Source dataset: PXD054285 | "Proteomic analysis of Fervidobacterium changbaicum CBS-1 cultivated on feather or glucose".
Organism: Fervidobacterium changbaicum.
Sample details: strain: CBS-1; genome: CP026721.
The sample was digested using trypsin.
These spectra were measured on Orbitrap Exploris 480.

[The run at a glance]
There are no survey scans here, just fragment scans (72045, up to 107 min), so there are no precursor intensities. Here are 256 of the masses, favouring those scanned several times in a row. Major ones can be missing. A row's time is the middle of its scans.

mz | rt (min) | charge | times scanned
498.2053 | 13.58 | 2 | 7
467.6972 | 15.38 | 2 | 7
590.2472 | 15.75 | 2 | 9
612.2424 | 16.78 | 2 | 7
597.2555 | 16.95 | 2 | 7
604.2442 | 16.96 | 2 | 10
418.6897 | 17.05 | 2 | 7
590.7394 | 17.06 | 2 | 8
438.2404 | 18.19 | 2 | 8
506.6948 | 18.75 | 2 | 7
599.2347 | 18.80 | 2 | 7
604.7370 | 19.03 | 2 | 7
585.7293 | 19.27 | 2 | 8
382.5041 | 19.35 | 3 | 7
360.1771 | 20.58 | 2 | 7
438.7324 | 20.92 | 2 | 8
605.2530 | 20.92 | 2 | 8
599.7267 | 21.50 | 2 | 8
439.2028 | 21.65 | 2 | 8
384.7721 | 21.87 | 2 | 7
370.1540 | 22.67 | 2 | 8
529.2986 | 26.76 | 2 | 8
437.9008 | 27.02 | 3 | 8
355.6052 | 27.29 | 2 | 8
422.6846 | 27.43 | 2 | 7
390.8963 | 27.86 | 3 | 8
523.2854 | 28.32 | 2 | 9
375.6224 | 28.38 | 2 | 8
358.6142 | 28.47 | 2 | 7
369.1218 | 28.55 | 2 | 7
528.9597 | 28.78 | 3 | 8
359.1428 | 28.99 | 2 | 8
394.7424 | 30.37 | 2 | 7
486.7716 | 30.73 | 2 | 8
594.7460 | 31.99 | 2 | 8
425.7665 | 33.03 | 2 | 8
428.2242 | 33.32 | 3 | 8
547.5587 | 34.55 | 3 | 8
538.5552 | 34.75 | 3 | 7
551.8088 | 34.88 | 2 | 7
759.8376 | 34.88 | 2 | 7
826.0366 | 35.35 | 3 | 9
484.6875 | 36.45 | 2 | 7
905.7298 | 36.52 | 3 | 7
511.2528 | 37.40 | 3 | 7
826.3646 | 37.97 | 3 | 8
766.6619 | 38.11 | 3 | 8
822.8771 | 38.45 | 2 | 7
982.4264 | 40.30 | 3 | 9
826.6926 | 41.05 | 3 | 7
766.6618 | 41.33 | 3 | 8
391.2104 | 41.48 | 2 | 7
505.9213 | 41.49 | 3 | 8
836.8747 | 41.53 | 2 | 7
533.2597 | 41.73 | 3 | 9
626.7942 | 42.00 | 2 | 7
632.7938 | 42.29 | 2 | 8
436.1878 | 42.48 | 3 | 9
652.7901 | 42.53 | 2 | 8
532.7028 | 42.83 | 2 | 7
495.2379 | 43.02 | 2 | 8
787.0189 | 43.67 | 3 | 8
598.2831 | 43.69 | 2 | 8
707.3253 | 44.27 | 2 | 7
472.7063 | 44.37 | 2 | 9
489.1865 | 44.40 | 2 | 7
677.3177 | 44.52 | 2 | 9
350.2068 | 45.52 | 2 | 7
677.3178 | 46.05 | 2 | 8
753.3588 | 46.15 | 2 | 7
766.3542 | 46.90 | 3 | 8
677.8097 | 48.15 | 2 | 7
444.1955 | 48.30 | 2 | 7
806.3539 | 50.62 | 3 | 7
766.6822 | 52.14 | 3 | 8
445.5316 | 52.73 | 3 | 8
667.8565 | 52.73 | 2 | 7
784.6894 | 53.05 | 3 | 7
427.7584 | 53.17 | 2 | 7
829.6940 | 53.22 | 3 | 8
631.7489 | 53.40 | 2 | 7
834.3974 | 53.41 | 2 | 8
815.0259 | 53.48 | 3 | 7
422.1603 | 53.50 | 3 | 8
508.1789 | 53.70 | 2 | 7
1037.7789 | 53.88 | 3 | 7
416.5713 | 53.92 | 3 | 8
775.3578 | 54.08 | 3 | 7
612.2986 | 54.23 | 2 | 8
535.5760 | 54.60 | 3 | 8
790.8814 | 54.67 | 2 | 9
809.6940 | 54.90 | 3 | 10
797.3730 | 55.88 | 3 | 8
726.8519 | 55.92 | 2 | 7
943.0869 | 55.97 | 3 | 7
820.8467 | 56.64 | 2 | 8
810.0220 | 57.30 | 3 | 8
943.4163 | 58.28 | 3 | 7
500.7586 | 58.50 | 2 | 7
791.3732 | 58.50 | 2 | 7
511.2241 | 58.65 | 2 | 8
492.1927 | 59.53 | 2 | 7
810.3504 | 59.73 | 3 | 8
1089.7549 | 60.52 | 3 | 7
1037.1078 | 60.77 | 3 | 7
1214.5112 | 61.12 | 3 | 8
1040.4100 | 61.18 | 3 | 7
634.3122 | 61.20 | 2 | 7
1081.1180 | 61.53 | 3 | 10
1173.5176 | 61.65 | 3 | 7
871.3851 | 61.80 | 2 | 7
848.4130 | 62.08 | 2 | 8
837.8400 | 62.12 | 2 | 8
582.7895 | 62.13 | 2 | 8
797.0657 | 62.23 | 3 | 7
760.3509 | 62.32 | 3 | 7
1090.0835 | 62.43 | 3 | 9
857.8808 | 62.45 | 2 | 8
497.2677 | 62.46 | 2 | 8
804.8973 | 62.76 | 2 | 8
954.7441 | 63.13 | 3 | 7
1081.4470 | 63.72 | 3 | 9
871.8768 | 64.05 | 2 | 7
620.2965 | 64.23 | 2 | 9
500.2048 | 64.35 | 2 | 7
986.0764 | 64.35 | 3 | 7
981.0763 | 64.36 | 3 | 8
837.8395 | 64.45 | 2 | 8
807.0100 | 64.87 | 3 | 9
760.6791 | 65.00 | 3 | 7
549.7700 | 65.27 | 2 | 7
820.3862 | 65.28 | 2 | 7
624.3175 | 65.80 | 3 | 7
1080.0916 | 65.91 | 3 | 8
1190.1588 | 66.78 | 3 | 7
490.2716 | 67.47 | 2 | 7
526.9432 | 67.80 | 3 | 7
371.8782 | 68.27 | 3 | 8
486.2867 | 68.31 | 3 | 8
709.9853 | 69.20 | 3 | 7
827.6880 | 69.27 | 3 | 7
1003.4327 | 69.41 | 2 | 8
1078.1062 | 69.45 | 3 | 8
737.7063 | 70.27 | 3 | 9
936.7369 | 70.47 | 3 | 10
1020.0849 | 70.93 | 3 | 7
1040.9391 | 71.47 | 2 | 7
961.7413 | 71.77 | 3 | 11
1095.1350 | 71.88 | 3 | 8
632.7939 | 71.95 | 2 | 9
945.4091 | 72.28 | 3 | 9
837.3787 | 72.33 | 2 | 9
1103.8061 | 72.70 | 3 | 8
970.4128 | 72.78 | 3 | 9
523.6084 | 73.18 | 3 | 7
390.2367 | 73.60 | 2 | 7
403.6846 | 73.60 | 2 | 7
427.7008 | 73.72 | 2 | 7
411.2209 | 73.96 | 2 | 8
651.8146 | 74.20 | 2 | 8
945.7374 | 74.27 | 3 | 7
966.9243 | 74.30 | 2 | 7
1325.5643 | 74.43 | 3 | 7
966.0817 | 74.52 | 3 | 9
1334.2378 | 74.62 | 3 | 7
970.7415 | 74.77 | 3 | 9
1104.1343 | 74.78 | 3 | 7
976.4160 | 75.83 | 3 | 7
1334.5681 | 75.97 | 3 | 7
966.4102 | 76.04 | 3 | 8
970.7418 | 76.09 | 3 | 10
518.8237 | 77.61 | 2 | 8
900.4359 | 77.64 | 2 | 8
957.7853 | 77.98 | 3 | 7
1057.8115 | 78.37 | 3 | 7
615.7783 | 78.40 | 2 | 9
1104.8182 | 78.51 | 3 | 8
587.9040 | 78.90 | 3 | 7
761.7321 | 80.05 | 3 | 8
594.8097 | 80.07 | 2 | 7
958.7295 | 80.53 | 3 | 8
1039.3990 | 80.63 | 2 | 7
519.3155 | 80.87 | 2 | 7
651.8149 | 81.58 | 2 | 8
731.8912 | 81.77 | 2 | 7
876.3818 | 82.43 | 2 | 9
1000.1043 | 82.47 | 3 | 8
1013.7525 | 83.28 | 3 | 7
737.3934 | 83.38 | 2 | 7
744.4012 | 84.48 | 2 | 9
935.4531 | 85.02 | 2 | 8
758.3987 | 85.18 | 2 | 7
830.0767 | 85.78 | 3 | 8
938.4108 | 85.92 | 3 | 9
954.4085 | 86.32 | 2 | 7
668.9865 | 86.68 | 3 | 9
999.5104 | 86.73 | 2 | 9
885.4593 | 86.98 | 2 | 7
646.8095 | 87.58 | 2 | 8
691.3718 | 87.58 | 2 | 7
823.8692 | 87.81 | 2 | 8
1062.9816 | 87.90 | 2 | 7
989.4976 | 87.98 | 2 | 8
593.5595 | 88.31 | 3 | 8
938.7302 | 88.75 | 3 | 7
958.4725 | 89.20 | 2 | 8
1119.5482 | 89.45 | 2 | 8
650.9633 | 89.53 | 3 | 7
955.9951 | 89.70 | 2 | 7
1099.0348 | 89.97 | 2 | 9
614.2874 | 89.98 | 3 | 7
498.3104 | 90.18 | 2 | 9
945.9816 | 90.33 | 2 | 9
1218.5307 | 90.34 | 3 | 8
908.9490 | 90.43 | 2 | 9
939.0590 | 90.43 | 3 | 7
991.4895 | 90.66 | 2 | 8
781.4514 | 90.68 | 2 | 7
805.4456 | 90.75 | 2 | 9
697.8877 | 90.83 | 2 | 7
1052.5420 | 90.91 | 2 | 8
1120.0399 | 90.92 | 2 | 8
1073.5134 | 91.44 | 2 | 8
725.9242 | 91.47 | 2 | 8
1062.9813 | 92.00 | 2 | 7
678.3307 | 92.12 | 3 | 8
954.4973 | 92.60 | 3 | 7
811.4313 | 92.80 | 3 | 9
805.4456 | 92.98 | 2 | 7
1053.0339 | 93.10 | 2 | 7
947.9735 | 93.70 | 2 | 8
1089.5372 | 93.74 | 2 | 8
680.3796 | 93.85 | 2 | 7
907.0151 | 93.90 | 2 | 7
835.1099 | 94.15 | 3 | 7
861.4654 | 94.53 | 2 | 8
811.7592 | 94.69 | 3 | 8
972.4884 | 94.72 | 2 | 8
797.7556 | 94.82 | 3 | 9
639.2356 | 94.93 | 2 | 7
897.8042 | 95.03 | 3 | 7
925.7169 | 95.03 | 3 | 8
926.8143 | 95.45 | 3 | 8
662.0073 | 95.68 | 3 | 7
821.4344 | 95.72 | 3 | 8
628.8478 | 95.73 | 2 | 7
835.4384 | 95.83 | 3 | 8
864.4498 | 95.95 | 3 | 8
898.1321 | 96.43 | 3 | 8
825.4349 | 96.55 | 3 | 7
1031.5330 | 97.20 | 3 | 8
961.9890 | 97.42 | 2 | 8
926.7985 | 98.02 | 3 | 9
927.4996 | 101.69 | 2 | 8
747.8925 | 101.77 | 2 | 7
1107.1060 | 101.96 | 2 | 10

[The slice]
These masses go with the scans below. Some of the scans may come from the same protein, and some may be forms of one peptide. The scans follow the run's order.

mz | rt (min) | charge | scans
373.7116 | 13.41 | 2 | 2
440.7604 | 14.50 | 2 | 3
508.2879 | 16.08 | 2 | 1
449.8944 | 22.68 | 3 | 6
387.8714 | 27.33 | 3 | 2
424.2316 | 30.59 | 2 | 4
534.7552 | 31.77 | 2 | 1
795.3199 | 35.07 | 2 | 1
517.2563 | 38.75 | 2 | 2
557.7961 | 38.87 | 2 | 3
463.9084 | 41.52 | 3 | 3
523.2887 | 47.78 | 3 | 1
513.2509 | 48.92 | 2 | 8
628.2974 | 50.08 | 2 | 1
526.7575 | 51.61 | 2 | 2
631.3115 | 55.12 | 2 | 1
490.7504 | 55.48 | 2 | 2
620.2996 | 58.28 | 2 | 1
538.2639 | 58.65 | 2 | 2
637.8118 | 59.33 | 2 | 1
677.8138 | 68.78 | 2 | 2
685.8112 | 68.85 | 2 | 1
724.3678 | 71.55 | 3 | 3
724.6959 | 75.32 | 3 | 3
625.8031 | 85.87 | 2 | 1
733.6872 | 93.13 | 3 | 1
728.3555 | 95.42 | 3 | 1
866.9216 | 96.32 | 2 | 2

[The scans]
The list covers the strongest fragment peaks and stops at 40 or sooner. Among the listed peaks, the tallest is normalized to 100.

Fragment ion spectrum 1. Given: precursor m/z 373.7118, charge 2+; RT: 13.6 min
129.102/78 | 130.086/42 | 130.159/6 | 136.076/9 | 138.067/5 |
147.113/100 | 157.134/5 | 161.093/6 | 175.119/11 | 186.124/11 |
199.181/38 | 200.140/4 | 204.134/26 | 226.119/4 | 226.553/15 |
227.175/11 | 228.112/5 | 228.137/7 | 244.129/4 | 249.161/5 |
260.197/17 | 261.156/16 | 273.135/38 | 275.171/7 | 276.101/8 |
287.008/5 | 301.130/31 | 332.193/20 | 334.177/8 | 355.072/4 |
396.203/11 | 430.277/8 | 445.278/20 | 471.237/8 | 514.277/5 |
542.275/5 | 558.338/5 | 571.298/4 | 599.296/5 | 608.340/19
Marked peaks:
  161.09 a2
  175.12 y1
  430.28 y4
  558.34 y5
Ranked matches:
- TSQAAIR (prob. 90%)
Protein: Pyruvate, phosphate dikinase (CBS1_01605, A0ABX5QQD2)
Likely co-fragmented peptide: HYLGAGK, charge 2, m/z 373.20; its peaks: y1 147.11, y2 204.13, y3 275.17, b2 301.13, y4 332.19, y5 445.28, b4 471.24, b5 542.28, b6 599.30, y6 608.34

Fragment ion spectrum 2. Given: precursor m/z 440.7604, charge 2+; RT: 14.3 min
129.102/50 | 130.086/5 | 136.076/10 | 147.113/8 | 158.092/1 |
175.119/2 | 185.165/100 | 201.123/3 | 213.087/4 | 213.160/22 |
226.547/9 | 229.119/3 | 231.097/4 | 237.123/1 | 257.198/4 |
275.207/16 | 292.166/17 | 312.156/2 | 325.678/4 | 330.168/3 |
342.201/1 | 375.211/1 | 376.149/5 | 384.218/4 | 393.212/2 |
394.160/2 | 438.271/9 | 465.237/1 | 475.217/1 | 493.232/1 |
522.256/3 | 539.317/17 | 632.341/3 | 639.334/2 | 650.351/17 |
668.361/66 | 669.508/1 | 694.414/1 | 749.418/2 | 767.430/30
Marked peaks:
  129.10 y1-H2O
  130.09 y1-NH3
  136.08 immonium Y
  147.11 y1
  185.17 a2
  201.12 int(VE-CO)
  213.09 int(ET-H2O)
  213.16 b2
  229.12 int(VE)
  231.10 int(ET)
  257.20 y2-H2O
  275.21 y2
  292.17 int(YK)
  312.16 int(VET-H2O)
  325.68 y5-H2O++
  330.17 int(VET)
  342.20 b3
  375.21 y6-H2O++
  376.15 int(ETY-H2O)
  384.22 y6++
  393.21 int(TYK)
  394.16 int(ETY)
  438.27 y3
  493.23 int(VETY)
  522.26 int(ETYK)
  539.32 y4
  650.35 y5-H2O
  668.36 y5
  749.42 y6-H2O
  767.43 y6
Ranked matches:
- LVETYKK (prob. 50%)
- IVETYKK (prob. 50%)
Protein: Pyruvate, phosphate dikinase (CBS1_01605, A0ABX5QQD2)

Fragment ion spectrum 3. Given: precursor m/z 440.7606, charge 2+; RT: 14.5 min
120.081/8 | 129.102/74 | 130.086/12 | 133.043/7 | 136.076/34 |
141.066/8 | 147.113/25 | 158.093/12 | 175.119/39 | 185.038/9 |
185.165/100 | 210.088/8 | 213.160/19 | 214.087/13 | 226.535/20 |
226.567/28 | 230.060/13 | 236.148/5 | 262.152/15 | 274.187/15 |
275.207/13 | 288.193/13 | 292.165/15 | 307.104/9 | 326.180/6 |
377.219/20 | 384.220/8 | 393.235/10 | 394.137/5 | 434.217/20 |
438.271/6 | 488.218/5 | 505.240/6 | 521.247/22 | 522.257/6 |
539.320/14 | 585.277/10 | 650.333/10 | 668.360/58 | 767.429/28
Marked peaks:
  129.10 y1-H2O
  130.09 y1-NH3
  136.08 immonium Y
  147.11 y1
  185.17 a2
  213.16 b2
  275.21 y2
  292.17 int(YK)
  384.22 y6++
  438.27 y3
  522.26 int(ETYK)
  539.32 y4
  668.36 y5
  767.43 y6
Ranked matches:
- LVETYKK (prob. 50%)
- IVETYKK (prob. 50%)
Protein: Pyruvate, phosphate dikinase (CBS1_01605, A0ABX5QQD2)

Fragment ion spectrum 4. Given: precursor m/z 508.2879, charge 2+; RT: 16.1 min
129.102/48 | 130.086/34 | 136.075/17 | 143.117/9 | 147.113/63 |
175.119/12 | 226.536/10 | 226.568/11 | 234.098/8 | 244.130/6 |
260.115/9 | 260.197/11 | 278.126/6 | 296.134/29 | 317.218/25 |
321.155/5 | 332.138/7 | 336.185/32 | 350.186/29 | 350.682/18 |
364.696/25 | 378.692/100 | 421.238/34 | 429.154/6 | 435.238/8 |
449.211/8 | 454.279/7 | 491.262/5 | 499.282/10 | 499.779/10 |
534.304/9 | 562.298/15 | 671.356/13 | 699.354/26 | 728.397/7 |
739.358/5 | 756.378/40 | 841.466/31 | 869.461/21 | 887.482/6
Marked peaks:
  129.10 y1-H2O
  130.09 y1-NH3
  136.08 immonium Y
  147.11 y1
  260.20 y2
  317.22 y3
  378.69 b6++
  435.24 b7++
  449.21 b3
  454.28 y4
  499.28 prec-H2O++
  499.78 prec-NH3++
  534.30 a4
  562.30 b4
  671.36 a5
  699.35 b5
  739.36 b6-NH3
  756.38 b6
  841.47 a7
  869.46 b7
Ranked matches:
- YREIHGIK (prob. 99%)
Protein: Pyruvate, phosphate dikinase (CBS1_01605, A0ABX5QQD2)

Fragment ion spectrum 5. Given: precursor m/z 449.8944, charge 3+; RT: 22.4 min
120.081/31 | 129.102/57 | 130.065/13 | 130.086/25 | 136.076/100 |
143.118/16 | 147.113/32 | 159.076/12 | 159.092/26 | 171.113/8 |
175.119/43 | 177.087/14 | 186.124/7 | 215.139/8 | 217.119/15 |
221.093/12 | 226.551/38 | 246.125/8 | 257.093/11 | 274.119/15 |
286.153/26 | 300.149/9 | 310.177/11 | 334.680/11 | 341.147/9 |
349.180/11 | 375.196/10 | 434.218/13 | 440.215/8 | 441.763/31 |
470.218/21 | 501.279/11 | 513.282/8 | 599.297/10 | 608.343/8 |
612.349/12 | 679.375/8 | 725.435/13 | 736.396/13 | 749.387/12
Marked peaks:
  120.08 immonium F
  129.10 y1-H2O
  130.09 y1-NH3
  136.08 immonium Y
  147.11 y1
  300.15 b5++
  310.18 y2
  341.15 int(PQD)
  375.20 y6++
  434.22 b4-H2O
  440.22 y7-NH3++
  470.22 b8++
  599.30 b5
  749.39 y6
Ranked matches:
- HGKEFPQDVYK (prob. 90%)
Protein: Pyruvate, phosphate dikinase (CBS1_01605, A0ABX5QQD2)

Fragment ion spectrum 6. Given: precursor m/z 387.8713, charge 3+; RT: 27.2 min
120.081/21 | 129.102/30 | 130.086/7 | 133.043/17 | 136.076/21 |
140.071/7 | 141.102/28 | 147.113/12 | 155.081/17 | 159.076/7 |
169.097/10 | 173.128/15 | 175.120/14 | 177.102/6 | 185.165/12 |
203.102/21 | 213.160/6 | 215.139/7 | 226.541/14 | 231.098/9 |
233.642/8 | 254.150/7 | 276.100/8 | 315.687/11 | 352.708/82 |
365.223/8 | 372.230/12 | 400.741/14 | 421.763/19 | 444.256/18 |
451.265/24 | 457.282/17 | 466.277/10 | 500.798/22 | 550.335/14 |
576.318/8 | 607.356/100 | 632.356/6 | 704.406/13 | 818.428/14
Marked peaks:
  129.10 y1-H2O
  130.09 y1-NH3
  147.11 y1
  203.10 a2
  231.10 b2
  632.36 y5
  818.43 y7
Ranked matches:
- TELDAEDLKK (prob. 75%)
Protein: Pyruvate, phosphate dikinase (CBS1_01605, A0ABX5QQD2), if the peptide is right

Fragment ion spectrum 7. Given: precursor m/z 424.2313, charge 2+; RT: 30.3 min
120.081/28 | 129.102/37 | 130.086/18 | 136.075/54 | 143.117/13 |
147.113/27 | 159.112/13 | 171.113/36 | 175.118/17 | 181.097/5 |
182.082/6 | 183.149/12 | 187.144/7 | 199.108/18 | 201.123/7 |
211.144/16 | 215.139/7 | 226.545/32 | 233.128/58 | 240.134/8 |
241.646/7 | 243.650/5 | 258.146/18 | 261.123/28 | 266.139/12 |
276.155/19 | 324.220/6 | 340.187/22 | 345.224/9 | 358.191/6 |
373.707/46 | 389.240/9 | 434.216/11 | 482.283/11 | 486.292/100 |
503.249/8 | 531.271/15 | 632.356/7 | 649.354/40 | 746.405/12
Marked peaks:
  129.10 y1-H2O
  130.09 y1-NH3
  136.08 immonium Y
  147.11 y1
  171.11 a2
  181.10 b2-H2O
  183.15 int(PL-CO)
  199.11 b2
  211.14 int(PL)
  233.13 int(PY-CO)
  243.65 y4++
  258.15 y2-H2O
  261.12 int(PY)
  276.16 y2
  340.19 int(PLE)
  373.71 y6++
  389.24 y3
  486.29 y4
  503.25 int(YPLE)
  649.35 y5
  746.41 y6
Ranked matches:
- TPYPLEK (prob. 99%)
Protein: Pyruvate, phosphate dikinase (CBS1_01605, A0ABX5QQD2)

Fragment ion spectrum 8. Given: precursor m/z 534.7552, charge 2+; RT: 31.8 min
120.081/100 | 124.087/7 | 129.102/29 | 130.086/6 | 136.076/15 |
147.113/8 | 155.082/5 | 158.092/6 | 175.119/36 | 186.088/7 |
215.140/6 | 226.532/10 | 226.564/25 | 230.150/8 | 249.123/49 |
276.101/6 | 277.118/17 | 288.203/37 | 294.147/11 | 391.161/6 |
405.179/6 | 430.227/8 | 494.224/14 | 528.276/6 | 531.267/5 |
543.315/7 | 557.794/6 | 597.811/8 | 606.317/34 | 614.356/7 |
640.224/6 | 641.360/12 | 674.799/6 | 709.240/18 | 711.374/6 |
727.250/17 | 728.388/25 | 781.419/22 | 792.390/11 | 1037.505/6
Marked peaks:
  120.08 immonium F
  129.10 y1-H2O
  130.09 y1-NH3
  147.11 y1
  230.15 y2-CH4SO
  249.12 a2
  277.12 b2
  294.15 y2
  391.16 b3
  405.18 y3-H2O
  430.23 y4-CH4SO
  494.22 y4
  543.32 y5-CH4SO
  728.39 y7-CH4SO
  792.39 y7
Ranked matches:
- FENALAEM(+15.99)K (prob. 99%)
Protein: Pyruvate, phosphate dikinase (CBS1_01605, A0ABX5QQD2)

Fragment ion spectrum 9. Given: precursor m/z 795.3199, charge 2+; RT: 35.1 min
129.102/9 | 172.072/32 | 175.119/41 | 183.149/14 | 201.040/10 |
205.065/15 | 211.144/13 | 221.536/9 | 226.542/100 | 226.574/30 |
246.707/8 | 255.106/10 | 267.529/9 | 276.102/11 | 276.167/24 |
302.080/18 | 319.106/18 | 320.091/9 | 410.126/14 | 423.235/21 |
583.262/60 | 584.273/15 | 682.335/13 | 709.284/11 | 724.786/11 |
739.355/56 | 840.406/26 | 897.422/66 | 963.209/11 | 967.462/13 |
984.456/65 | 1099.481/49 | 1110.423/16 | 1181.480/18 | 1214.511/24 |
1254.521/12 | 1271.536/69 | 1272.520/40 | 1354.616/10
Marked peaks:
  172.07 b2
  175.12 y1
  205.07 int(M(+15.99)G)
  255.11 b3-CH4SO
  276.17 y2
  302.08 b3-NH3
  319.11 b3
  320.09 int(M(+15.99)GD)
  423.24 y3
  583.26 y4
  682.34 y5
  739.36 y6
  840.41 y7
  897.42 y8
  984.46 y9
  1099.48 y10
  1214.51 y11
  1254.52 y12-NH3
  1271.54 y12
Ranked matches:
- GNM(+15.99)GDDSGTGVC(+57.02)FTR (prob. 99%)
Protein: Pyruvate, phosphate dikinase (CBS1_01605, A0ABX5QQD2)

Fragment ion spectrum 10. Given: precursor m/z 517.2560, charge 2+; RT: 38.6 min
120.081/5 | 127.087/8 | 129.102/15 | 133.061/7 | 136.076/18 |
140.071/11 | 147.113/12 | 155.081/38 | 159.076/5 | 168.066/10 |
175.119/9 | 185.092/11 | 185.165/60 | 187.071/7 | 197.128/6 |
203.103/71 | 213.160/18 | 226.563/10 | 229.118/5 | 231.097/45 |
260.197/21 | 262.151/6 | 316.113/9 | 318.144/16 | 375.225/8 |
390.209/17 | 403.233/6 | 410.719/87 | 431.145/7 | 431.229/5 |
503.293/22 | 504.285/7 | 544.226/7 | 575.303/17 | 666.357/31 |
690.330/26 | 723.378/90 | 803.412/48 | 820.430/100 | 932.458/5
Marked peaks:
  129.10 y1-H2O
  147.11 y1
  203.10 a2
  231.10 b2
  260.20 y2
  316.11 int(DAE)
  375.23 y3
  575.30 y5
  690.33 y6
  803.41 y7
  932.46 y8
Ranked matches:
- TELDAEDLK (prob. 99%)
Protein: Pyruvate, phosphate dikinase (CBS1_01605, A0ABX5QQD2)

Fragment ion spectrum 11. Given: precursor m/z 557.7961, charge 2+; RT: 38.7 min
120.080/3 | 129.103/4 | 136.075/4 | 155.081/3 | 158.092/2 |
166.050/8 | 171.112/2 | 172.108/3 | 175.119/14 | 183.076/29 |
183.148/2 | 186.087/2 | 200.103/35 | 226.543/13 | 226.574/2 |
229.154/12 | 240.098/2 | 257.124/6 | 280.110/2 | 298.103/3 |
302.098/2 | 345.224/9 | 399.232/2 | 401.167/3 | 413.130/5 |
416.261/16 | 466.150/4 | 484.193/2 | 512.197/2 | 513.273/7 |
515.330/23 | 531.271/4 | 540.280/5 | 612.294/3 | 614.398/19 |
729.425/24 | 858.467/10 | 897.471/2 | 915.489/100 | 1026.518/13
Marked peaks:
  158.09 y1-NH3
  171.11 int(VA)
  172.11 a2
  175.12 y1
  183.08 b2-NH3
  186.09 int(QG)
  200.10 b2
  240.10 b3-NH3
  257.12 b3
  302.10 int(GED)
  345.22 y3
  399.23 y4-NH3
  401.17 int(GEDV)
  416.26 y4
  513.27 y10-H2O++
  515.33 y5
  614.40 y6
  729.43 y7
  858.47 y8
  897.47 y9-H2O
  915.49 y9
  1026.52 y10-NH3
Ranked matches:
- AQGEDVVAGIR (prob. 99%)
Protein: Pyruvate, phosphate dikinase (CBS1_01605, A0ABX5QQD2)

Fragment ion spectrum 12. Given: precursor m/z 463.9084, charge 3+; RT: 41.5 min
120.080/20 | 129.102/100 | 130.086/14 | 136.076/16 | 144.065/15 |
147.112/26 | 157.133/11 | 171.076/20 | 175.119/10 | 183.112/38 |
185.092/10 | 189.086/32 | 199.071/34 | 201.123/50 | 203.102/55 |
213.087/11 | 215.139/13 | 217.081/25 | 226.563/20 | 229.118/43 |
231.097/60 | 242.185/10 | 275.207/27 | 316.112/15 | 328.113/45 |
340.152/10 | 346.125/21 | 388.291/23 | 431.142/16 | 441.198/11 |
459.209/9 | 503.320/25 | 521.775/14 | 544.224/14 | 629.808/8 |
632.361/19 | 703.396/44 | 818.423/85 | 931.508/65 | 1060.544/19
Marked peaks:
  129.10 y1-H2O
  130.09 y1-NH3
  147.11 y1
  189.09 int(DT-CO)
  199.07 int(DT-H2O)
  201.12 a2
  203.10 int(TE-CO)
  213.09 int(TE-H2O)
  217.08 int(DT)
  229.12 b2
  231.10 int(TE)
  242.19 int(LK)
  275.21 y2
  316.11 int(DAE)
  328.11 int(DTE-H2O)
  346.13 int(DTE)
  388.29 y3
  431.14 int(DAED)
  441.20 b4-H2O
  459.21 b4
  503.32 y4
  521.78 y9-H2O++
  629.81 y11-H2O++
  632.36 y5
  703.40 y6
  818.42 y7
  931.51 y8
  1060.54 y9
Ranked matches:
- LDTELDAEDLKK (prob. 99%)
Protein: Pyruvate, phosphate dikinase (CBS1_01605, A0ABX5QQD2)

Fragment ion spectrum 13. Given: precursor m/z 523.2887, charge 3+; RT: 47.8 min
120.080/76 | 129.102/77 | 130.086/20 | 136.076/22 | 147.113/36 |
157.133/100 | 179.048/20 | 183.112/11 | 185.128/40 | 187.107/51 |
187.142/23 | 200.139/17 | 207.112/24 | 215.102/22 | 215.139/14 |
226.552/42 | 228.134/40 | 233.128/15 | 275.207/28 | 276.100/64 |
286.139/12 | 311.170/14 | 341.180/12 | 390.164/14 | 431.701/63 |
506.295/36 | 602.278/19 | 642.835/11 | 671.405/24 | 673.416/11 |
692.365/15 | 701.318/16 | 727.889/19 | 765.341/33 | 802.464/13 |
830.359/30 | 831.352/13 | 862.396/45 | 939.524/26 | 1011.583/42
Marked peaks:
  129.10 y1-H2O
  130.09 y1-NH3
  147.11 y1
  157.13 a2
  185.13 b2
  187.11 y3-NH3++
  275.21 y2
  286.14 int(AVD)
  642.84 y11++
  673.42 y6
  692.37 y12++
  727.89 y13++
  802.46 y7
  939.52 y8
Ranked matches:
- IAVDMVHEGLIDKK (prob. 99%)
Protein: Pyruvate, phosphate dikinase (CBS1_01605, A0ABX5QQD2)

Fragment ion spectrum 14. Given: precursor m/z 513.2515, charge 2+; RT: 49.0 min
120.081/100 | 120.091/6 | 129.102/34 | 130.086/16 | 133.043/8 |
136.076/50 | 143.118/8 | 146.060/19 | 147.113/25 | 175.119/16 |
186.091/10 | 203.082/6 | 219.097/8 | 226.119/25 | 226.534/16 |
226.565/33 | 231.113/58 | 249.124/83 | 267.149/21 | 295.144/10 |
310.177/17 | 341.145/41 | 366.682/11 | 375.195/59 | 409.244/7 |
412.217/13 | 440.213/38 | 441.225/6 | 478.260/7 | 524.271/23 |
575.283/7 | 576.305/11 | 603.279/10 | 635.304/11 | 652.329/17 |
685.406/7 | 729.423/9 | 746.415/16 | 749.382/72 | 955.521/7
Compared with scan 5, this peptide measures about 322.17 Da lighter. The peaks in common include scan 5's y1, y2, y6 and y6++.
Marked peaks:
  120.08 immonium F
  129.10 y1-H2O
  130.09 y1-NH3
  136.08 immonium Y
  147.11 y1
  226.12 int(PQ)
  249.12 a2
  310.18 y2
  341.15 int(PQD)
  366.68 y6-NH3++
  375.20 y6++
  409.24 y3
  440.21 y7-NH3++
  524.27 y4
  603.28 int(PQDVY)
  635.30 y5-NH3
  652.33 y5
  749.38 y6
Ranked matches:
- EFPQDVYK (prob. 99%)
Protein: Pyruvate, phosphate dikinase (CBS1_01605, A0ABX5QQD2)

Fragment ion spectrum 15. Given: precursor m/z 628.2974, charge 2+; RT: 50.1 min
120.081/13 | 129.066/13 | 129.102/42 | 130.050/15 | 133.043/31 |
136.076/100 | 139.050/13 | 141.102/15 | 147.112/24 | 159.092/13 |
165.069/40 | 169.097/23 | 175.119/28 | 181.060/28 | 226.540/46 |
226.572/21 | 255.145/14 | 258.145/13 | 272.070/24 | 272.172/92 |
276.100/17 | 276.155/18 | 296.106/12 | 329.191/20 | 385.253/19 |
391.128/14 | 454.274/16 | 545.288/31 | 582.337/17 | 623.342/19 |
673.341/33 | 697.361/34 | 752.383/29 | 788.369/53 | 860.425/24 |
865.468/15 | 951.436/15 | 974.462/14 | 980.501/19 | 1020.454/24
Marked peaks:
  120.08 immonium F
  129.10 y1-H2O
  147.11 y1
  258.15 y2-H2O
  276.10 b2
  276.16 y2
  391.13 b3
  623.34 y5
  752.38 y6
  865.47 y7
  980.50 y8
Ranked matches:
- M(+15.99)QDIEFTVEK (prob. 99%)
Protein: Pyruvate, phosphate dikinase (CBS1_01605, A0ABX5QQD2)

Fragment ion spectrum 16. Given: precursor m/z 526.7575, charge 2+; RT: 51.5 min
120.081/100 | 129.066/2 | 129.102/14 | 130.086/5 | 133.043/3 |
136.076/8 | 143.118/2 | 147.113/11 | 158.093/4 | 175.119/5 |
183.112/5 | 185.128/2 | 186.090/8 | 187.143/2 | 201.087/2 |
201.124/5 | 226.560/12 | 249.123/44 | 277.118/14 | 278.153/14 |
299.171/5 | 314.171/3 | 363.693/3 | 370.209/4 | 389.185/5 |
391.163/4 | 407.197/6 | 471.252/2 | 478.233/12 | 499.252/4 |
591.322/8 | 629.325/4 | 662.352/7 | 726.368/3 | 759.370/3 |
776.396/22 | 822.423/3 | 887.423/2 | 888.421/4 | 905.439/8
Relative to scan 8, the neutral mass is about 16.00 Da lighter. Shared peaks include that scan's b2, b3 and y1. Moved by the same mass: scan 8's y2 to 278.15, y4 to 478.23, y7 to 776.40.
Marked peaks:
  120.08 immonium F
  129.10 y1-H2O
  130.09 y1-NH3
  147.11 y1
  185.13 int(AL)
  201.09 int(AE)
  249.12 a2
  277.12 b2
  278.15 y2
  299.17 int(NAL)
  314.17 int(LAE)
  370.21 int(NALA)
  389.19 y3-H2O
  391.16 b3
  407.20 y3
  478.23 y4
  591.32 y5
  662.35 y6
  759.37 y7-NH3
  776.40 y7
  887.42 y8-H2O
  888.42 y8-NH3
  905.44 y8
Ranked matches:
- FENALAEMK (prob. 99%)
Protein: Pyruvate, phosphate dikinase (CBS1_01605, A0ABX5QQD2)

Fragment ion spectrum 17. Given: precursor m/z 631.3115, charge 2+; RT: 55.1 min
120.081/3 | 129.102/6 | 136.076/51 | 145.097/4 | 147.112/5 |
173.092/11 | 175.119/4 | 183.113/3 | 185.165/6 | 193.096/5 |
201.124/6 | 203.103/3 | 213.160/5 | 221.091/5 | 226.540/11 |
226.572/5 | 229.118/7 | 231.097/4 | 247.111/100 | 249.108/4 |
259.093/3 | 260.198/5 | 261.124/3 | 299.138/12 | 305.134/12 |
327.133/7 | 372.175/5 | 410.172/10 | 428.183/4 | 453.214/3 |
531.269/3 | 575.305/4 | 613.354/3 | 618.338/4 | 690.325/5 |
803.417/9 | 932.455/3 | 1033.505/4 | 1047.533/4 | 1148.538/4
Compared with scan 12, this peptide measures about 128.09 Da lighter. Shared peaks include that scan's b2 and y1. Moved by the same mass: scan 12's y3 to 260.20 (y2 here), y6 to 575.31 (y5 here), y7 to 690.33 (y6 here), y8 to 803.42 (y7 here), y9 to 932.46 (y8 here).
Marked peaks:
  129.10 y1-H2O
  147.11 y1
  201.12 a2
  229.12 b2
  260.20 y2
  575.31 y5
  690.33 y6
  803.42 y7
  932.46 y8
  1033.51 y9
  1148.54 y10
Ranked matches:
- LDTELDAEDLK (prob. 90%)
Protein: Pyruvate, phosphate dikinase (CBS1_01605, A0ABX5QQD2)

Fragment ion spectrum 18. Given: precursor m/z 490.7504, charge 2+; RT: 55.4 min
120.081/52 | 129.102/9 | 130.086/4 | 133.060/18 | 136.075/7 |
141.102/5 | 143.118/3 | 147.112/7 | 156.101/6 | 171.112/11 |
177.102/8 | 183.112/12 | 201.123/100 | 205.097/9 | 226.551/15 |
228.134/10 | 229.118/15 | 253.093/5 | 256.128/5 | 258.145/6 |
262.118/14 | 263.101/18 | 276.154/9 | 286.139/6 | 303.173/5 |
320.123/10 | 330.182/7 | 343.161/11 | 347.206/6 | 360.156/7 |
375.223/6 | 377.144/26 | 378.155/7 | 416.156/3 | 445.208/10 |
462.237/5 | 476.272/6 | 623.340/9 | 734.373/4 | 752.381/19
Relative to scan 15, this peptide measures about 275.09 Da lighter. Shared peaks include scan 15's y1, y2, y5 and y6.
Marked peaks:
  120.08 immonium F
  129.10 y1-H2O
  130.09 y1-NH3
  147.11 y1
  201.12 a2
  229.12 b2
  258.15 y2-H2O
  276.15 y2
  375.22 y3
  476.27 y4
  623.34 y5
  734.37 y6-H2O
  752.38 y6
Ranked matches:
- DIEFTVEK (prob. 99%)
Protein: Pyruvate, phosphate dikinase (CBS1_01605, A0ABX5QQD2)

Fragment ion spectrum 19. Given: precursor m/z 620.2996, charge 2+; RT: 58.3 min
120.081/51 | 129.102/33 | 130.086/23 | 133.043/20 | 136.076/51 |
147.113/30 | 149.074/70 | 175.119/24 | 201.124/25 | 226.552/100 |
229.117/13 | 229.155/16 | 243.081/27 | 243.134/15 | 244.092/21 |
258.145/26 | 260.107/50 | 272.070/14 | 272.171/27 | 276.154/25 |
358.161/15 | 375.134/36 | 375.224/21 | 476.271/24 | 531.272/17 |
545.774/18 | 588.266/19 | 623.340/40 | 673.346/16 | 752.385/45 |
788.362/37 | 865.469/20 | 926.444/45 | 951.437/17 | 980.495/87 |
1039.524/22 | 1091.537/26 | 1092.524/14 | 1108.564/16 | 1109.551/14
Compared with scan 15, this peptide measures about 16.00 Da lighter. Shared peaks include that scan's y1, y2, y5, y6, y7 and y8. Moved by the same mass: scan 15's b2 to 260.11, b3 to 375.13.
Marked peaks:
  120.08 immonium F
  129.10 y1-H2O
  130.09 y1-NH3
  147.11 y1
  201.12 int(TV)
  229.12 int(DI)
  243.08 b2-NH3
  243.13 int(IE)
  244.09 int(QD)
  258.15 y2-H2O
  260.11 b2
  276.15 y2
  358.16 int(DIE)
  375.13 b3
  375.22 y3
  476.27 y4
  545.77 y9-H2O++
  623.34 y5
  752.39 y6
  865.47 y7
  980.50 y8
  1091.54 y9-NH3
  1108.56 y9
Ranked matches:
- MQDIEFTVEK (prob. 99%)
Protein: Pyruvate, phosphate dikinase (CBS1_01605, A0ABX5QQD2)

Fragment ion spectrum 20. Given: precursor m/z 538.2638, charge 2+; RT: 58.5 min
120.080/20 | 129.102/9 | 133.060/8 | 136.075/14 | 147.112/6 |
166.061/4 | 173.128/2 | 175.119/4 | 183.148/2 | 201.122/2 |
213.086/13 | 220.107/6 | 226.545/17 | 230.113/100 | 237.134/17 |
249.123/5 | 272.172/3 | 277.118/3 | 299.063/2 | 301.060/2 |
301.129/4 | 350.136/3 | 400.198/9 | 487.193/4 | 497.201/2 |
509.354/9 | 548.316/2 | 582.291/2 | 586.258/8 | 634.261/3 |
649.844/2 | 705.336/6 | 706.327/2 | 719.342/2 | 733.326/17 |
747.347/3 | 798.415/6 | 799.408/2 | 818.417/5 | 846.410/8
Marked peaks:
  120.08 immonium F
  133.06 y1
  136.08 immonium Y
  213.09 y2-NH3
  220.11 b4-H2O++
  230.11 y2
  237.13 b2
  249.12 int(EF-CO)
  277.12 int(EF)
  301.13 int(HY)
  400.20 b3
  487.19 int(HYGE)
  497.20 int(YGEF)
  586.26 b5
  705.34 a6
  733.33 b6
  818.42 a7
  846.41 b7
Ranked matches:
- VHYGEFLPN (prob. 99%)
Protein: Pyruvate, phosphate dikinase (CBS1_01605, A0ABX5QQD2)

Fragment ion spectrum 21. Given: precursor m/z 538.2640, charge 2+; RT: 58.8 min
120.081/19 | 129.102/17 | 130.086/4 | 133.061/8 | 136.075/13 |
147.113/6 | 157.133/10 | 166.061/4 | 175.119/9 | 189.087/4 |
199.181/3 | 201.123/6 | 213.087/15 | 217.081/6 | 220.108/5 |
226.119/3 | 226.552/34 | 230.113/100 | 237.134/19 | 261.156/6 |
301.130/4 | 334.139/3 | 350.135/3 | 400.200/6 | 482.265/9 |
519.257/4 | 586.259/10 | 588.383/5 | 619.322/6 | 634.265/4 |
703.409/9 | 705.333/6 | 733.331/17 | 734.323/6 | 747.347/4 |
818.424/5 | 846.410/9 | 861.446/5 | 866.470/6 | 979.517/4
Same precursor as scan 20 and at about the same time. The peaks in common include scan 20's b2, b3, b5, b6, b7, y1 and y2.
Marked peaks:
  120.08 immonium F
  133.06 y1
  136.08 immonium Y
  213.09 y2-NH3
  220.11 b4-H2O++
  230.11 y2
  237.13 b2
  301.13 int(HY)
  334.14 int(GEF)
  350.14 int(YGE)
  400.20 b3
  586.26 b5
  705.33 a6
  733.33 b6
  818.42 a7
  846.41 b7
Ranked matches:
- VHYGEFLPN (prob. 99%)
Protein: Pyruvate, phosphate dikinase (CBS1_01605, A0ABX5QQD2)

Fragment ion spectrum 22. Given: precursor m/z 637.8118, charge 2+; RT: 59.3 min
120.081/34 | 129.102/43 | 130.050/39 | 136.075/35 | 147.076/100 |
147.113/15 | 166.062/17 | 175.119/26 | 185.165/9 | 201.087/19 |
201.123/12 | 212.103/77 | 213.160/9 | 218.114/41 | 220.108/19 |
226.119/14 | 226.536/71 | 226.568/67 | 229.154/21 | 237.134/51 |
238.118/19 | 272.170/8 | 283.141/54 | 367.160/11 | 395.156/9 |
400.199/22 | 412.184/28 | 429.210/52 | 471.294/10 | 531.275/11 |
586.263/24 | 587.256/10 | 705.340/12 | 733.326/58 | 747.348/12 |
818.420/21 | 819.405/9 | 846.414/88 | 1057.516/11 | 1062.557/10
Against scan 21, the neutral mass is about 199.10 Da heavier. The peaks in common include scan 21's b2, b3, b5, b6 and b7. Moved by the same mass: that scan's y2 to 429.21 (y4 here).
Marked peaks:
  120.08 immonium F
  130.05 y1-NH3
  136.08 immonium Y
  147.08 y1
  201.09 y2-NH3
  212.10 int(PN)
  218.11 y2
  237.13 b2
  283.14 int(PNA)
  400.20 b3
  412.18 y4-NH3
  429.21 y4
  586.26 b5
  705.34 a6
  733.33 b6
  818.42 a7
  846.41 b7
  1057.52 b9
Ranked matches:
- VHYGEFLPNAQ (prob. 99%)
Protein: Pyruvate, phosphate dikinase (CBS1_01605, A0ABX5QQD2)

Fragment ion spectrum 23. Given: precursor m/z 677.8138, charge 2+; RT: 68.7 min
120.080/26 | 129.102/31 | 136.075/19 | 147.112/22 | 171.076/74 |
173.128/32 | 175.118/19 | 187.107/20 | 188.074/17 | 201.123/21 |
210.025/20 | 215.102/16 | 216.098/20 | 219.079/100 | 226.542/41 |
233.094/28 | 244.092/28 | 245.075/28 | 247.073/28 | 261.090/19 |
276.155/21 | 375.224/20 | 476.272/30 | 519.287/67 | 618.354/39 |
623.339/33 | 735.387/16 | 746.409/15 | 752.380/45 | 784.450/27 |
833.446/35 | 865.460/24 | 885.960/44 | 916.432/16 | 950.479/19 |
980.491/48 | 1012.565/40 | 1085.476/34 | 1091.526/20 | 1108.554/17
Relative to scan 19, the neutral mass is about 115.03 Da heavier. Shared peaks include that scan's y2, y3, y4, y5, y6, y7, y8 and y9.
Marked peaks:
  120.08 immonium F
  129.10 y1-H2O
  147.11 y1
  219.08 a2
  247.07 b2
  276.16 y2
  375.22 y3
  476.27 y4
  623.34 y5
  752.38 y6
  865.46 y7
  980.49 y8
  1091.53 y9-NH3
  1108.55 y9
Ranked matches:
- DMQDIEFTVEK (prob. 99%)
Protein: Pyruvate, phosphate dikinase (CBS1_01605, A0ABX5QQD2)
Likely co-fragmented peptide: MESVDRYFGISQVGSTVR, charge 3, m/z 677.67; its peaks: y1 175.12, b2 261.09, y5 519.29, y6 618.35, y7 746.41, y8 833.45, b9 1085.48

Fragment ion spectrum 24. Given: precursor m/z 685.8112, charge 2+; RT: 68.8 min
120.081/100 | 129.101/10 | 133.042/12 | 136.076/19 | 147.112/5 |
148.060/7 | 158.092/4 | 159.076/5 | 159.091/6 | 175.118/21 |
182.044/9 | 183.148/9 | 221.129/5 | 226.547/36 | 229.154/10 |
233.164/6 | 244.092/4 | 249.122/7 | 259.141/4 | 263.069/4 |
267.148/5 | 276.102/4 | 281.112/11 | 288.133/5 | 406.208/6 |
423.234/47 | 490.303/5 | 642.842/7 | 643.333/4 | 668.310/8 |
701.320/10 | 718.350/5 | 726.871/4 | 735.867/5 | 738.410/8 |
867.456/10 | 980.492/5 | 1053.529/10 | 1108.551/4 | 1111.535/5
Against scan 23, the neutral mass is about 15.99 Da heavier. The peaks in common include that scan's y1, y8 and y9. Moved by the same mass: scan 23's b2 to 263.07.
Marked peaks:
  120.08 immonium F
  129.10 y1-H2O
  147.11 y1
  263.07 b2
  980.49 y8
  1108.55 y9
Ranked matches:
- DM(+15.99)QDIEFTVEK (prob. 90%)
Protein: Pyruvate, phosphate dikinase (CBS1_01605, A0ABX5QQD2)

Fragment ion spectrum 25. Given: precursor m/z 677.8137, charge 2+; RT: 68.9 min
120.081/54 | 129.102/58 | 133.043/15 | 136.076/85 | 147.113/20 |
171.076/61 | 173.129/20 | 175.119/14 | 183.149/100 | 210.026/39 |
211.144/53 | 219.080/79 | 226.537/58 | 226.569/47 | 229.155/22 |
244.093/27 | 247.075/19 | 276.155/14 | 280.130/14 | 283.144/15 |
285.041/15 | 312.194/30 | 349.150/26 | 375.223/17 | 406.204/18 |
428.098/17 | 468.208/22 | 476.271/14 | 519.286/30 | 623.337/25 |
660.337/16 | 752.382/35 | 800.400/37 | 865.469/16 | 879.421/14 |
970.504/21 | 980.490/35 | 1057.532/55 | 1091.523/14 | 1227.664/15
The same precursor as scan 23 and at about the same time. Recurring here: scan 23's y1, y2, y3, y4, y5, y6, y7 and y8.
Marked peaks:
  120.08 immonium F
  129.10 y1-H2O
  147.11 y1
  219.08 a2
  247.08 b2
  276.16 y2
  375.22 y3
  476.27 y4
  623.34 y5
  752.38 y6
  865.47 y7
  980.49 y8
  1091.52 y9-NH3
Ranked matches:
- DMQDIEFTVEK (prob. 99%)
Protein: Pyruvate, phosphate dikinase (CBS1_01605, A0ABX5QQD2)

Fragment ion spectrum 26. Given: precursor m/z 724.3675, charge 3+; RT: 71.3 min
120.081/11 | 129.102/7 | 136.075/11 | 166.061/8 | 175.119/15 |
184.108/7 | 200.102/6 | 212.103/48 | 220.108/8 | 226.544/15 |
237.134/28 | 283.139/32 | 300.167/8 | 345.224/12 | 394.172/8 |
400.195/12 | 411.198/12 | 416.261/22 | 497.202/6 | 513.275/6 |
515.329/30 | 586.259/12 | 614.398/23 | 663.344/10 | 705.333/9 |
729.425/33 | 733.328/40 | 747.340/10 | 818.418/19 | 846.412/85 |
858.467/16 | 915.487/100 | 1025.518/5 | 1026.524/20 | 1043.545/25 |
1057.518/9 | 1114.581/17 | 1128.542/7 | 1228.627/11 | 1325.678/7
Against scan 22, the neutral mass is about 896.47 Da heavier. Shared peaks include that scan's b2, b3, b5, b6, b7 and b9. Shifted by that mass: scan 22's y1 to 1043.55 (y10 here), y2 to 1114.58 (y11 here), y4 to 1325.68 (y13 here).
Marked peaks:
  120.08 immonium F
  136.08 immonium Y
  175.12 y1
  184.11 int(PN-CO)
  200.10 int(AQ)
  212.10 int(PN)
  220.11 b4-H2O++
  237.13 b2
  283.14 int(PNA)
  345.22 y3
  400.20 b3
  411.20 int(PNAQ)
  416.26 y4
  497.20 int(YGEF)
  513.28 y10-H2O++
  515.33 y5
  586.26 b5
  614.40 y6
  663.34 y13++
  705.33 a6
  729.43 y7
  733.33 b6
  818.42 a7
  846.41 b7
  858.47 y8
  915.49 y9
  1026.52 y10-NH3
  1043.55 y10
  1057.52 b9
  1114.58 y11
  1128.54 b10
  1228.63 y12
  1325.68 y13
Ranked matches:
- VHYGEFLPNAQGEDVVAGIR (prob. 99%)
Protein: Pyruvate, phosphate dikinase (CBS1_01605, A0ABX5QQD2)

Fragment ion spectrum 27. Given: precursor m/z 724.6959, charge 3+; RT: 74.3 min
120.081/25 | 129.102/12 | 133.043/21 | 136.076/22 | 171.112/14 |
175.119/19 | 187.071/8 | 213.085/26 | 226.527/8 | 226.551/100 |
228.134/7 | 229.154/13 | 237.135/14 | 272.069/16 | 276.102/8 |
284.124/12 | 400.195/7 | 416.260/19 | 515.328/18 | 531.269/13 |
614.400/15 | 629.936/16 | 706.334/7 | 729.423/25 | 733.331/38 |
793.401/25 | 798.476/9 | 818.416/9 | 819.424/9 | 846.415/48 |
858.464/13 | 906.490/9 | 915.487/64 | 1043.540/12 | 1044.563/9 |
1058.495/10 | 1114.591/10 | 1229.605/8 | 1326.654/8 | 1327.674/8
Compared with scan 26, the neutral mass is about 0.99 Da heavier. Recurring here: that scan's y4, y5, y6, y7, y8, y9, y10 and y11. Moved by the same mass: scan 26's b9 to 1058.50, y12 to 1229.61, y13 to 1326.65.
Marked peaks:
  120.08 immonium F
  136.08 immonium Y
  171.11 int(VA)
  175.12 y1
  187.07 int(GE)
  213.09 int(PN(+0.98))
  228.13 int(VAG)
  237.14 b2
  284.12 int(PN(+0.98)A)
  400.20 b3
  416.26 y4
  515.33 y5
  614.40 y6
  729.42 y7
  733.33 b6
  818.42 a7
  819.42 a7 isotope
  846.42 b7
  858.46 y8
  915.49 y9
  1043.54 y10
  1058.50 b9
  1114.59 y11
  1229.61 y12
  1326.65 y13
Ranked matches:
- VHYGEFLPN(+0.98)AQGEDVVAGIR (prob. 99%)
Protein: Pyruvate, phosphate dikinase (CBS1_01605, A0ABX5QQD2)

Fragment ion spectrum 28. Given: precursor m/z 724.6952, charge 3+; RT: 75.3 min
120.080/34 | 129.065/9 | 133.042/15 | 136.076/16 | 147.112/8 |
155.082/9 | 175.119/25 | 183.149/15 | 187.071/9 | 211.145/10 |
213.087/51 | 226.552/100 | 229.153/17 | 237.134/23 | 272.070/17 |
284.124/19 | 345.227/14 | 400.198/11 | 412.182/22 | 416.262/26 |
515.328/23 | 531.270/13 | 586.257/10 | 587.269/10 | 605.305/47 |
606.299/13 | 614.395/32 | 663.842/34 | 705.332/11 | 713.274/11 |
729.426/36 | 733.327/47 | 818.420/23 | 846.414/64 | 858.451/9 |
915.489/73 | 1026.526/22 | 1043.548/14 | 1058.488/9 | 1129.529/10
The same precursor as scan 27. Recurring here: that scan's b9, y1, y4, y5, y6, y7, y9 and y10.
Marked peaks:
  120.08 immonium F
  129.07 int(AG)
  136.08 immonium Y
  175.12 y1
  183.15 int(LP-CO)
  187.07 int(GE)
  211.15 int(LP)
  213.09 int(PN(+0.98))
  237.13 b2
  284.12 int(PN(+0.98)A)
  345.23 y3
  400.20 b3
  412.18 int(PN(+0.98)AQ)
  416.26 y4
  515.33 y5
  586.26 b5
  606.30 y12-H2O++
  614.40 y6
  663.84 y13++
  705.33 a6
  729.43 y7
  733.33 b6
  818.42 a7
  846.41 b7
  915.49 y9
  1026.53 y10-NH3
  1043.55 y10
  1058.49 b9
  1129.53 b10
Ranked matches:
- VHYGEFLPN(+0.98)AQGEDVVAGIR (prob. 95%)
Protein: Pyruvate, phosphate dikinase (CBS1_01605, A0ABX5QQD2)

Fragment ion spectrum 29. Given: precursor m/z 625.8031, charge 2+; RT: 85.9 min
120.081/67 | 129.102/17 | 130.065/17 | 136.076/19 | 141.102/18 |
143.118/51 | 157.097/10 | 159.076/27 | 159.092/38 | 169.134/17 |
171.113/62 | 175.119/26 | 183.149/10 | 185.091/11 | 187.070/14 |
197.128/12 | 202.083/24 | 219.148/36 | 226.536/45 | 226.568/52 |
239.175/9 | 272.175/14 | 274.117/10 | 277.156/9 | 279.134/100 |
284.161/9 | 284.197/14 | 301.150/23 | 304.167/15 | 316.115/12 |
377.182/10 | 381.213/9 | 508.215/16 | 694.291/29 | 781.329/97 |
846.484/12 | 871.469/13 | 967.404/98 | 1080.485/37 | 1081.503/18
Marked peaks:
  143.12 a2
  159.09 immonium W
  171.11 b2
  175.12 y1
  274.12 int(WS)
  284.20 b3
  377.18 y3
  508.22 y4
  694.29 y5
  781.33 y6
  967.40 y7
  1080.49 y8
Ranked matches:
- AVIWSWMSDR (prob. 99%)
Protein: Pyruvate, phosphate dikinase (CBS1_01605, A0ABX5QQD2)

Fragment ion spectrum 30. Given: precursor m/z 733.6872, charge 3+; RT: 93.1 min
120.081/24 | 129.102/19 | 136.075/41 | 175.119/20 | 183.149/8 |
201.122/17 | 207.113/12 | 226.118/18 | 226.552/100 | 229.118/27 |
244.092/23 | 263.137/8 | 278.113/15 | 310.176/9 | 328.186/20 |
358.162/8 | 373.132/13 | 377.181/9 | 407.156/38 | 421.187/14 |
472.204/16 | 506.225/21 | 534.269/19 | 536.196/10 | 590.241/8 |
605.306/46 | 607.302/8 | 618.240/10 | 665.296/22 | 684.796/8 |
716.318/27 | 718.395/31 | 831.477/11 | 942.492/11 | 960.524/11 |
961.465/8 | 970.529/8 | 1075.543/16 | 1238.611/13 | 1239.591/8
Marked peaks:
  136.08 immonium Y
  175.12 y1
  358.16 int(DEL)
  377.18 a3
  421.19 y3
  534.27 y4
  605.31 y5
  665.30 b5
  684.80 b11++
  718.40 y6
  831.48 y7
  942.49 y8-H2O
  960.52 y8
  961.47 b8
  1075.54 y9
  1238.61 y10
Ranked matches:
- M(+15.99)KEM(+15.99)IPQAYDELIAIMDR (prob. 99%)
Protein: Pyruvate, phosphate dikinase (CBS1_01605, A0ABX5QQD2)

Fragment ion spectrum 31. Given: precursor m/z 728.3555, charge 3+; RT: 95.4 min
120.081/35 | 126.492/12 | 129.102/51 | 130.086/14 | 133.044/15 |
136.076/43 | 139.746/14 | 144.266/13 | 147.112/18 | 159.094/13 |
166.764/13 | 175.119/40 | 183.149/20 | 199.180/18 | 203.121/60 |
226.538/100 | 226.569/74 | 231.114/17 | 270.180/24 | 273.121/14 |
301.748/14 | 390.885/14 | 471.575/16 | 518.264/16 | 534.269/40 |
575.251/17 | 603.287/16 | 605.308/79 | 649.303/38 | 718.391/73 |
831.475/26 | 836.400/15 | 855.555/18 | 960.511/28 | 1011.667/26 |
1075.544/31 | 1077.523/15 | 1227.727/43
Against scan 30, this peptide measures about 16.00 Da lighter. Recurring here: that scan's y1, y4, y5, y6, y7, y8 and y9. Shifted by that mass: scan 30's b5 to 649.30.
Marked peaks:
  136.08 immonium Y
  175.12 y1
  273.12 y2-NH3
  534.27 y4
  605.31 y5
  649.30 b5
  718.39 y6
  831.48 y7
  960.51 y8
  1075.54 y9
Ranked matches:
- M(+15.99)KEMIPQAYDELIAIMDR (prob. 55%)
- MKEM(+15.99)IPQAYDELIAIMDR (prob. 35%)
Protein: Pyruvate, phosphate dikinase (CBS1_01605, A0ABX5QQD2)

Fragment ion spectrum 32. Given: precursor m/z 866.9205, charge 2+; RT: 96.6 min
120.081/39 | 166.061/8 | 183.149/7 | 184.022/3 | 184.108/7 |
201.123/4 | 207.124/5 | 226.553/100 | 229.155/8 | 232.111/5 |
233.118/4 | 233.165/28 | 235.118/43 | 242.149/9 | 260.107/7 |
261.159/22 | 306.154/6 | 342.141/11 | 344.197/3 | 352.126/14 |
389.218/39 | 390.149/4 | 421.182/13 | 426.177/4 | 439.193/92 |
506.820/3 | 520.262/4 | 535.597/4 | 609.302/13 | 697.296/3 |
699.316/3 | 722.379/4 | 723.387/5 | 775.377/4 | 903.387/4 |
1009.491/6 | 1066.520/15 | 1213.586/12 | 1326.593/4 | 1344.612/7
Marked peaks:
  120.08 immonium F
  207.12 int(PH-CO)
  232.11 int(QM-CO)
  233.17 a2
  235.12 int(PH)
  242.15 int(LQ)
  260.11 int(QM)
  261.16 b2
  306.15 int(PHA)
  342.14 y3
  389.22 b3
  421.18 y4-H2O
  439.19 y4
  520.26 b4
  609.30 y6
  722.38 y7
  1009.49 y10
  1066.52 y11
  1213.59 y12
  1326.59 y13-H2O
  1344.61 y13
Ranked matches:
- FLQMFGDTALGIPHAD (prob. 99%)
Protein: Pyruvate, phosphate dikinase (CBS1_01605, A0ABX5QQD2)

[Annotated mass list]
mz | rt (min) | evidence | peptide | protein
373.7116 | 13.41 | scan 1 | TSQAAIR | Pyruvate, phosphate dikinase (A0ABX5QQD2)
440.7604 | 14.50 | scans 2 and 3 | LVETYKK (I or L uncertain) | Pyruvate, phosphate dikinase (A0ABX5QQD2)
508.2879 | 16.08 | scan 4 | YREIHGIK | Pyruvate, phosphate dikinase (A0ABX5QQD2)
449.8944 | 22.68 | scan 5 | HGKEFPQDVYK | Pyruvate, phosphate dikinase (A0ABX5QQD2)
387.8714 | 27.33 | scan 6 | TELDAEDLKK (uncertain) | Pyruvate, phosphate dikinase (A0ABX5QQD2), if the peptide is right
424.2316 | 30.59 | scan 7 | TPYPLEK | Pyruvate, phosphate dikinase (A0ABX5QQD2)
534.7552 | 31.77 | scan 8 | FENALAEM(+15.99)K | Pyruvate, phosphate dikinase (A0ABX5QQD2)
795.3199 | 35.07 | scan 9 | GNM(+15.99)GDDSGTGVC(+57.02)FTR | Pyruvate, phosphate dikinase (A0ABX5QQD2)
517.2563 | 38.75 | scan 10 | TELDAEDLK | Pyruvate, phosphate dikinase (A0ABX5QQD2)
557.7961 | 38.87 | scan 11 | AQGEDVVAGIR | Pyruvate, phosphate dikinase (A0ABX5QQD2)
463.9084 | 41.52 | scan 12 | LDTELDAEDLKK | Pyruvate, phosphate dikinase (A0ABX5QQD2)
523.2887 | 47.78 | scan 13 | IAVDMVHEGLIDKK | Pyruvate, phosphate dikinase (A0ABX5QQD2)
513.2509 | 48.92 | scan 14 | EFPQDVYK | Pyruvate, phosphate dikinase (A0ABX5QQD2)
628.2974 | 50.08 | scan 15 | M(+15.99)QDIEFTVEK | Pyruvate, phosphate dikinase (A0ABX5QQD2)
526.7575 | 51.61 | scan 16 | FENALAEMK | Pyruvate, phosphate dikinase (A0ABX5QQD2)
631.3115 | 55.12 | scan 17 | LDTELDAEDLK | Pyruvate, phosphate dikinase (A0ABX5QQD2)
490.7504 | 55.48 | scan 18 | DIEFTVEK | Pyruvate, phosphate dikinase (A0ABX5QQD2)
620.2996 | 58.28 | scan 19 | MQDIEFTVEK | Pyruvate, phosphate dikinase (A0ABX5QQD2)
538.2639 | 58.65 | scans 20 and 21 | VHYGEFLPN | Pyruvate, phosphate dikinase (A0ABX5QQD2)
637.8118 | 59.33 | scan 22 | VHYGEFLPNAQ | Pyruvate, phosphate dikinase (A0ABX5QQD2)
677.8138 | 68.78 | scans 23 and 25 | DMQDIEFTVEK | Pyruvate, phosphate dikinase (A0ABX5QQD2)
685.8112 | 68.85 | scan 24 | DM(+15.99)QDIEFTVEK | Pyruvate, phosphate dikinase (A0ABX5QQD2)
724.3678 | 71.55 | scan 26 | VHYGEFLPNAQGEDVVAGIR | Pyruvate, phosphate dikinase (A0ABX5QQD2)
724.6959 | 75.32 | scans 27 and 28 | VHYGEFLPN(+0.98)AQGEDVVAGIR | Pyruvate, phosphate dikinase (A0ABX5QQD2)
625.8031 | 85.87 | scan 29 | AVIWSWMSDR | Pyruvate, phosphate dikinase (A0ABX5QQD2)
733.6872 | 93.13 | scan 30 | M(+15.99)KEM(+15.99)IPQAYDELIAIMDR | Pyruvate, phosphate dikinase (A0ABX5QQD2)
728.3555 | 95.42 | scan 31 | M(+15.99)KEMIPQAYDELIAIMDR (site uncertain) | Pyruvate, phosphate dikinase (A0ABX5QQD2)
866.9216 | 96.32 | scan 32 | FLQMFGDTALGIPHAD | Pyruvate, phosphate dikinase (A0ABX5QQD2)

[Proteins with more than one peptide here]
- Scans 1, 2, 3, 4, 5, 7, 8, 9, 10, 11, 12, 13, 14, 15, 16, 17, 18, 19, 20, 21, 22, 23, 24, 25, 26, 27, 28, 29, 30, 31 and 32: 22 peptides of Pyruvate, phosphate dikinase (CBS1_01605, A0ABX5QQD2). These scans cover residues 141-165, 172-190, 195-205, 213-222, 226-233, 250-264, 272-316, 323-333 and 347-367 of its 881 residues. Scan 6 may belong here too.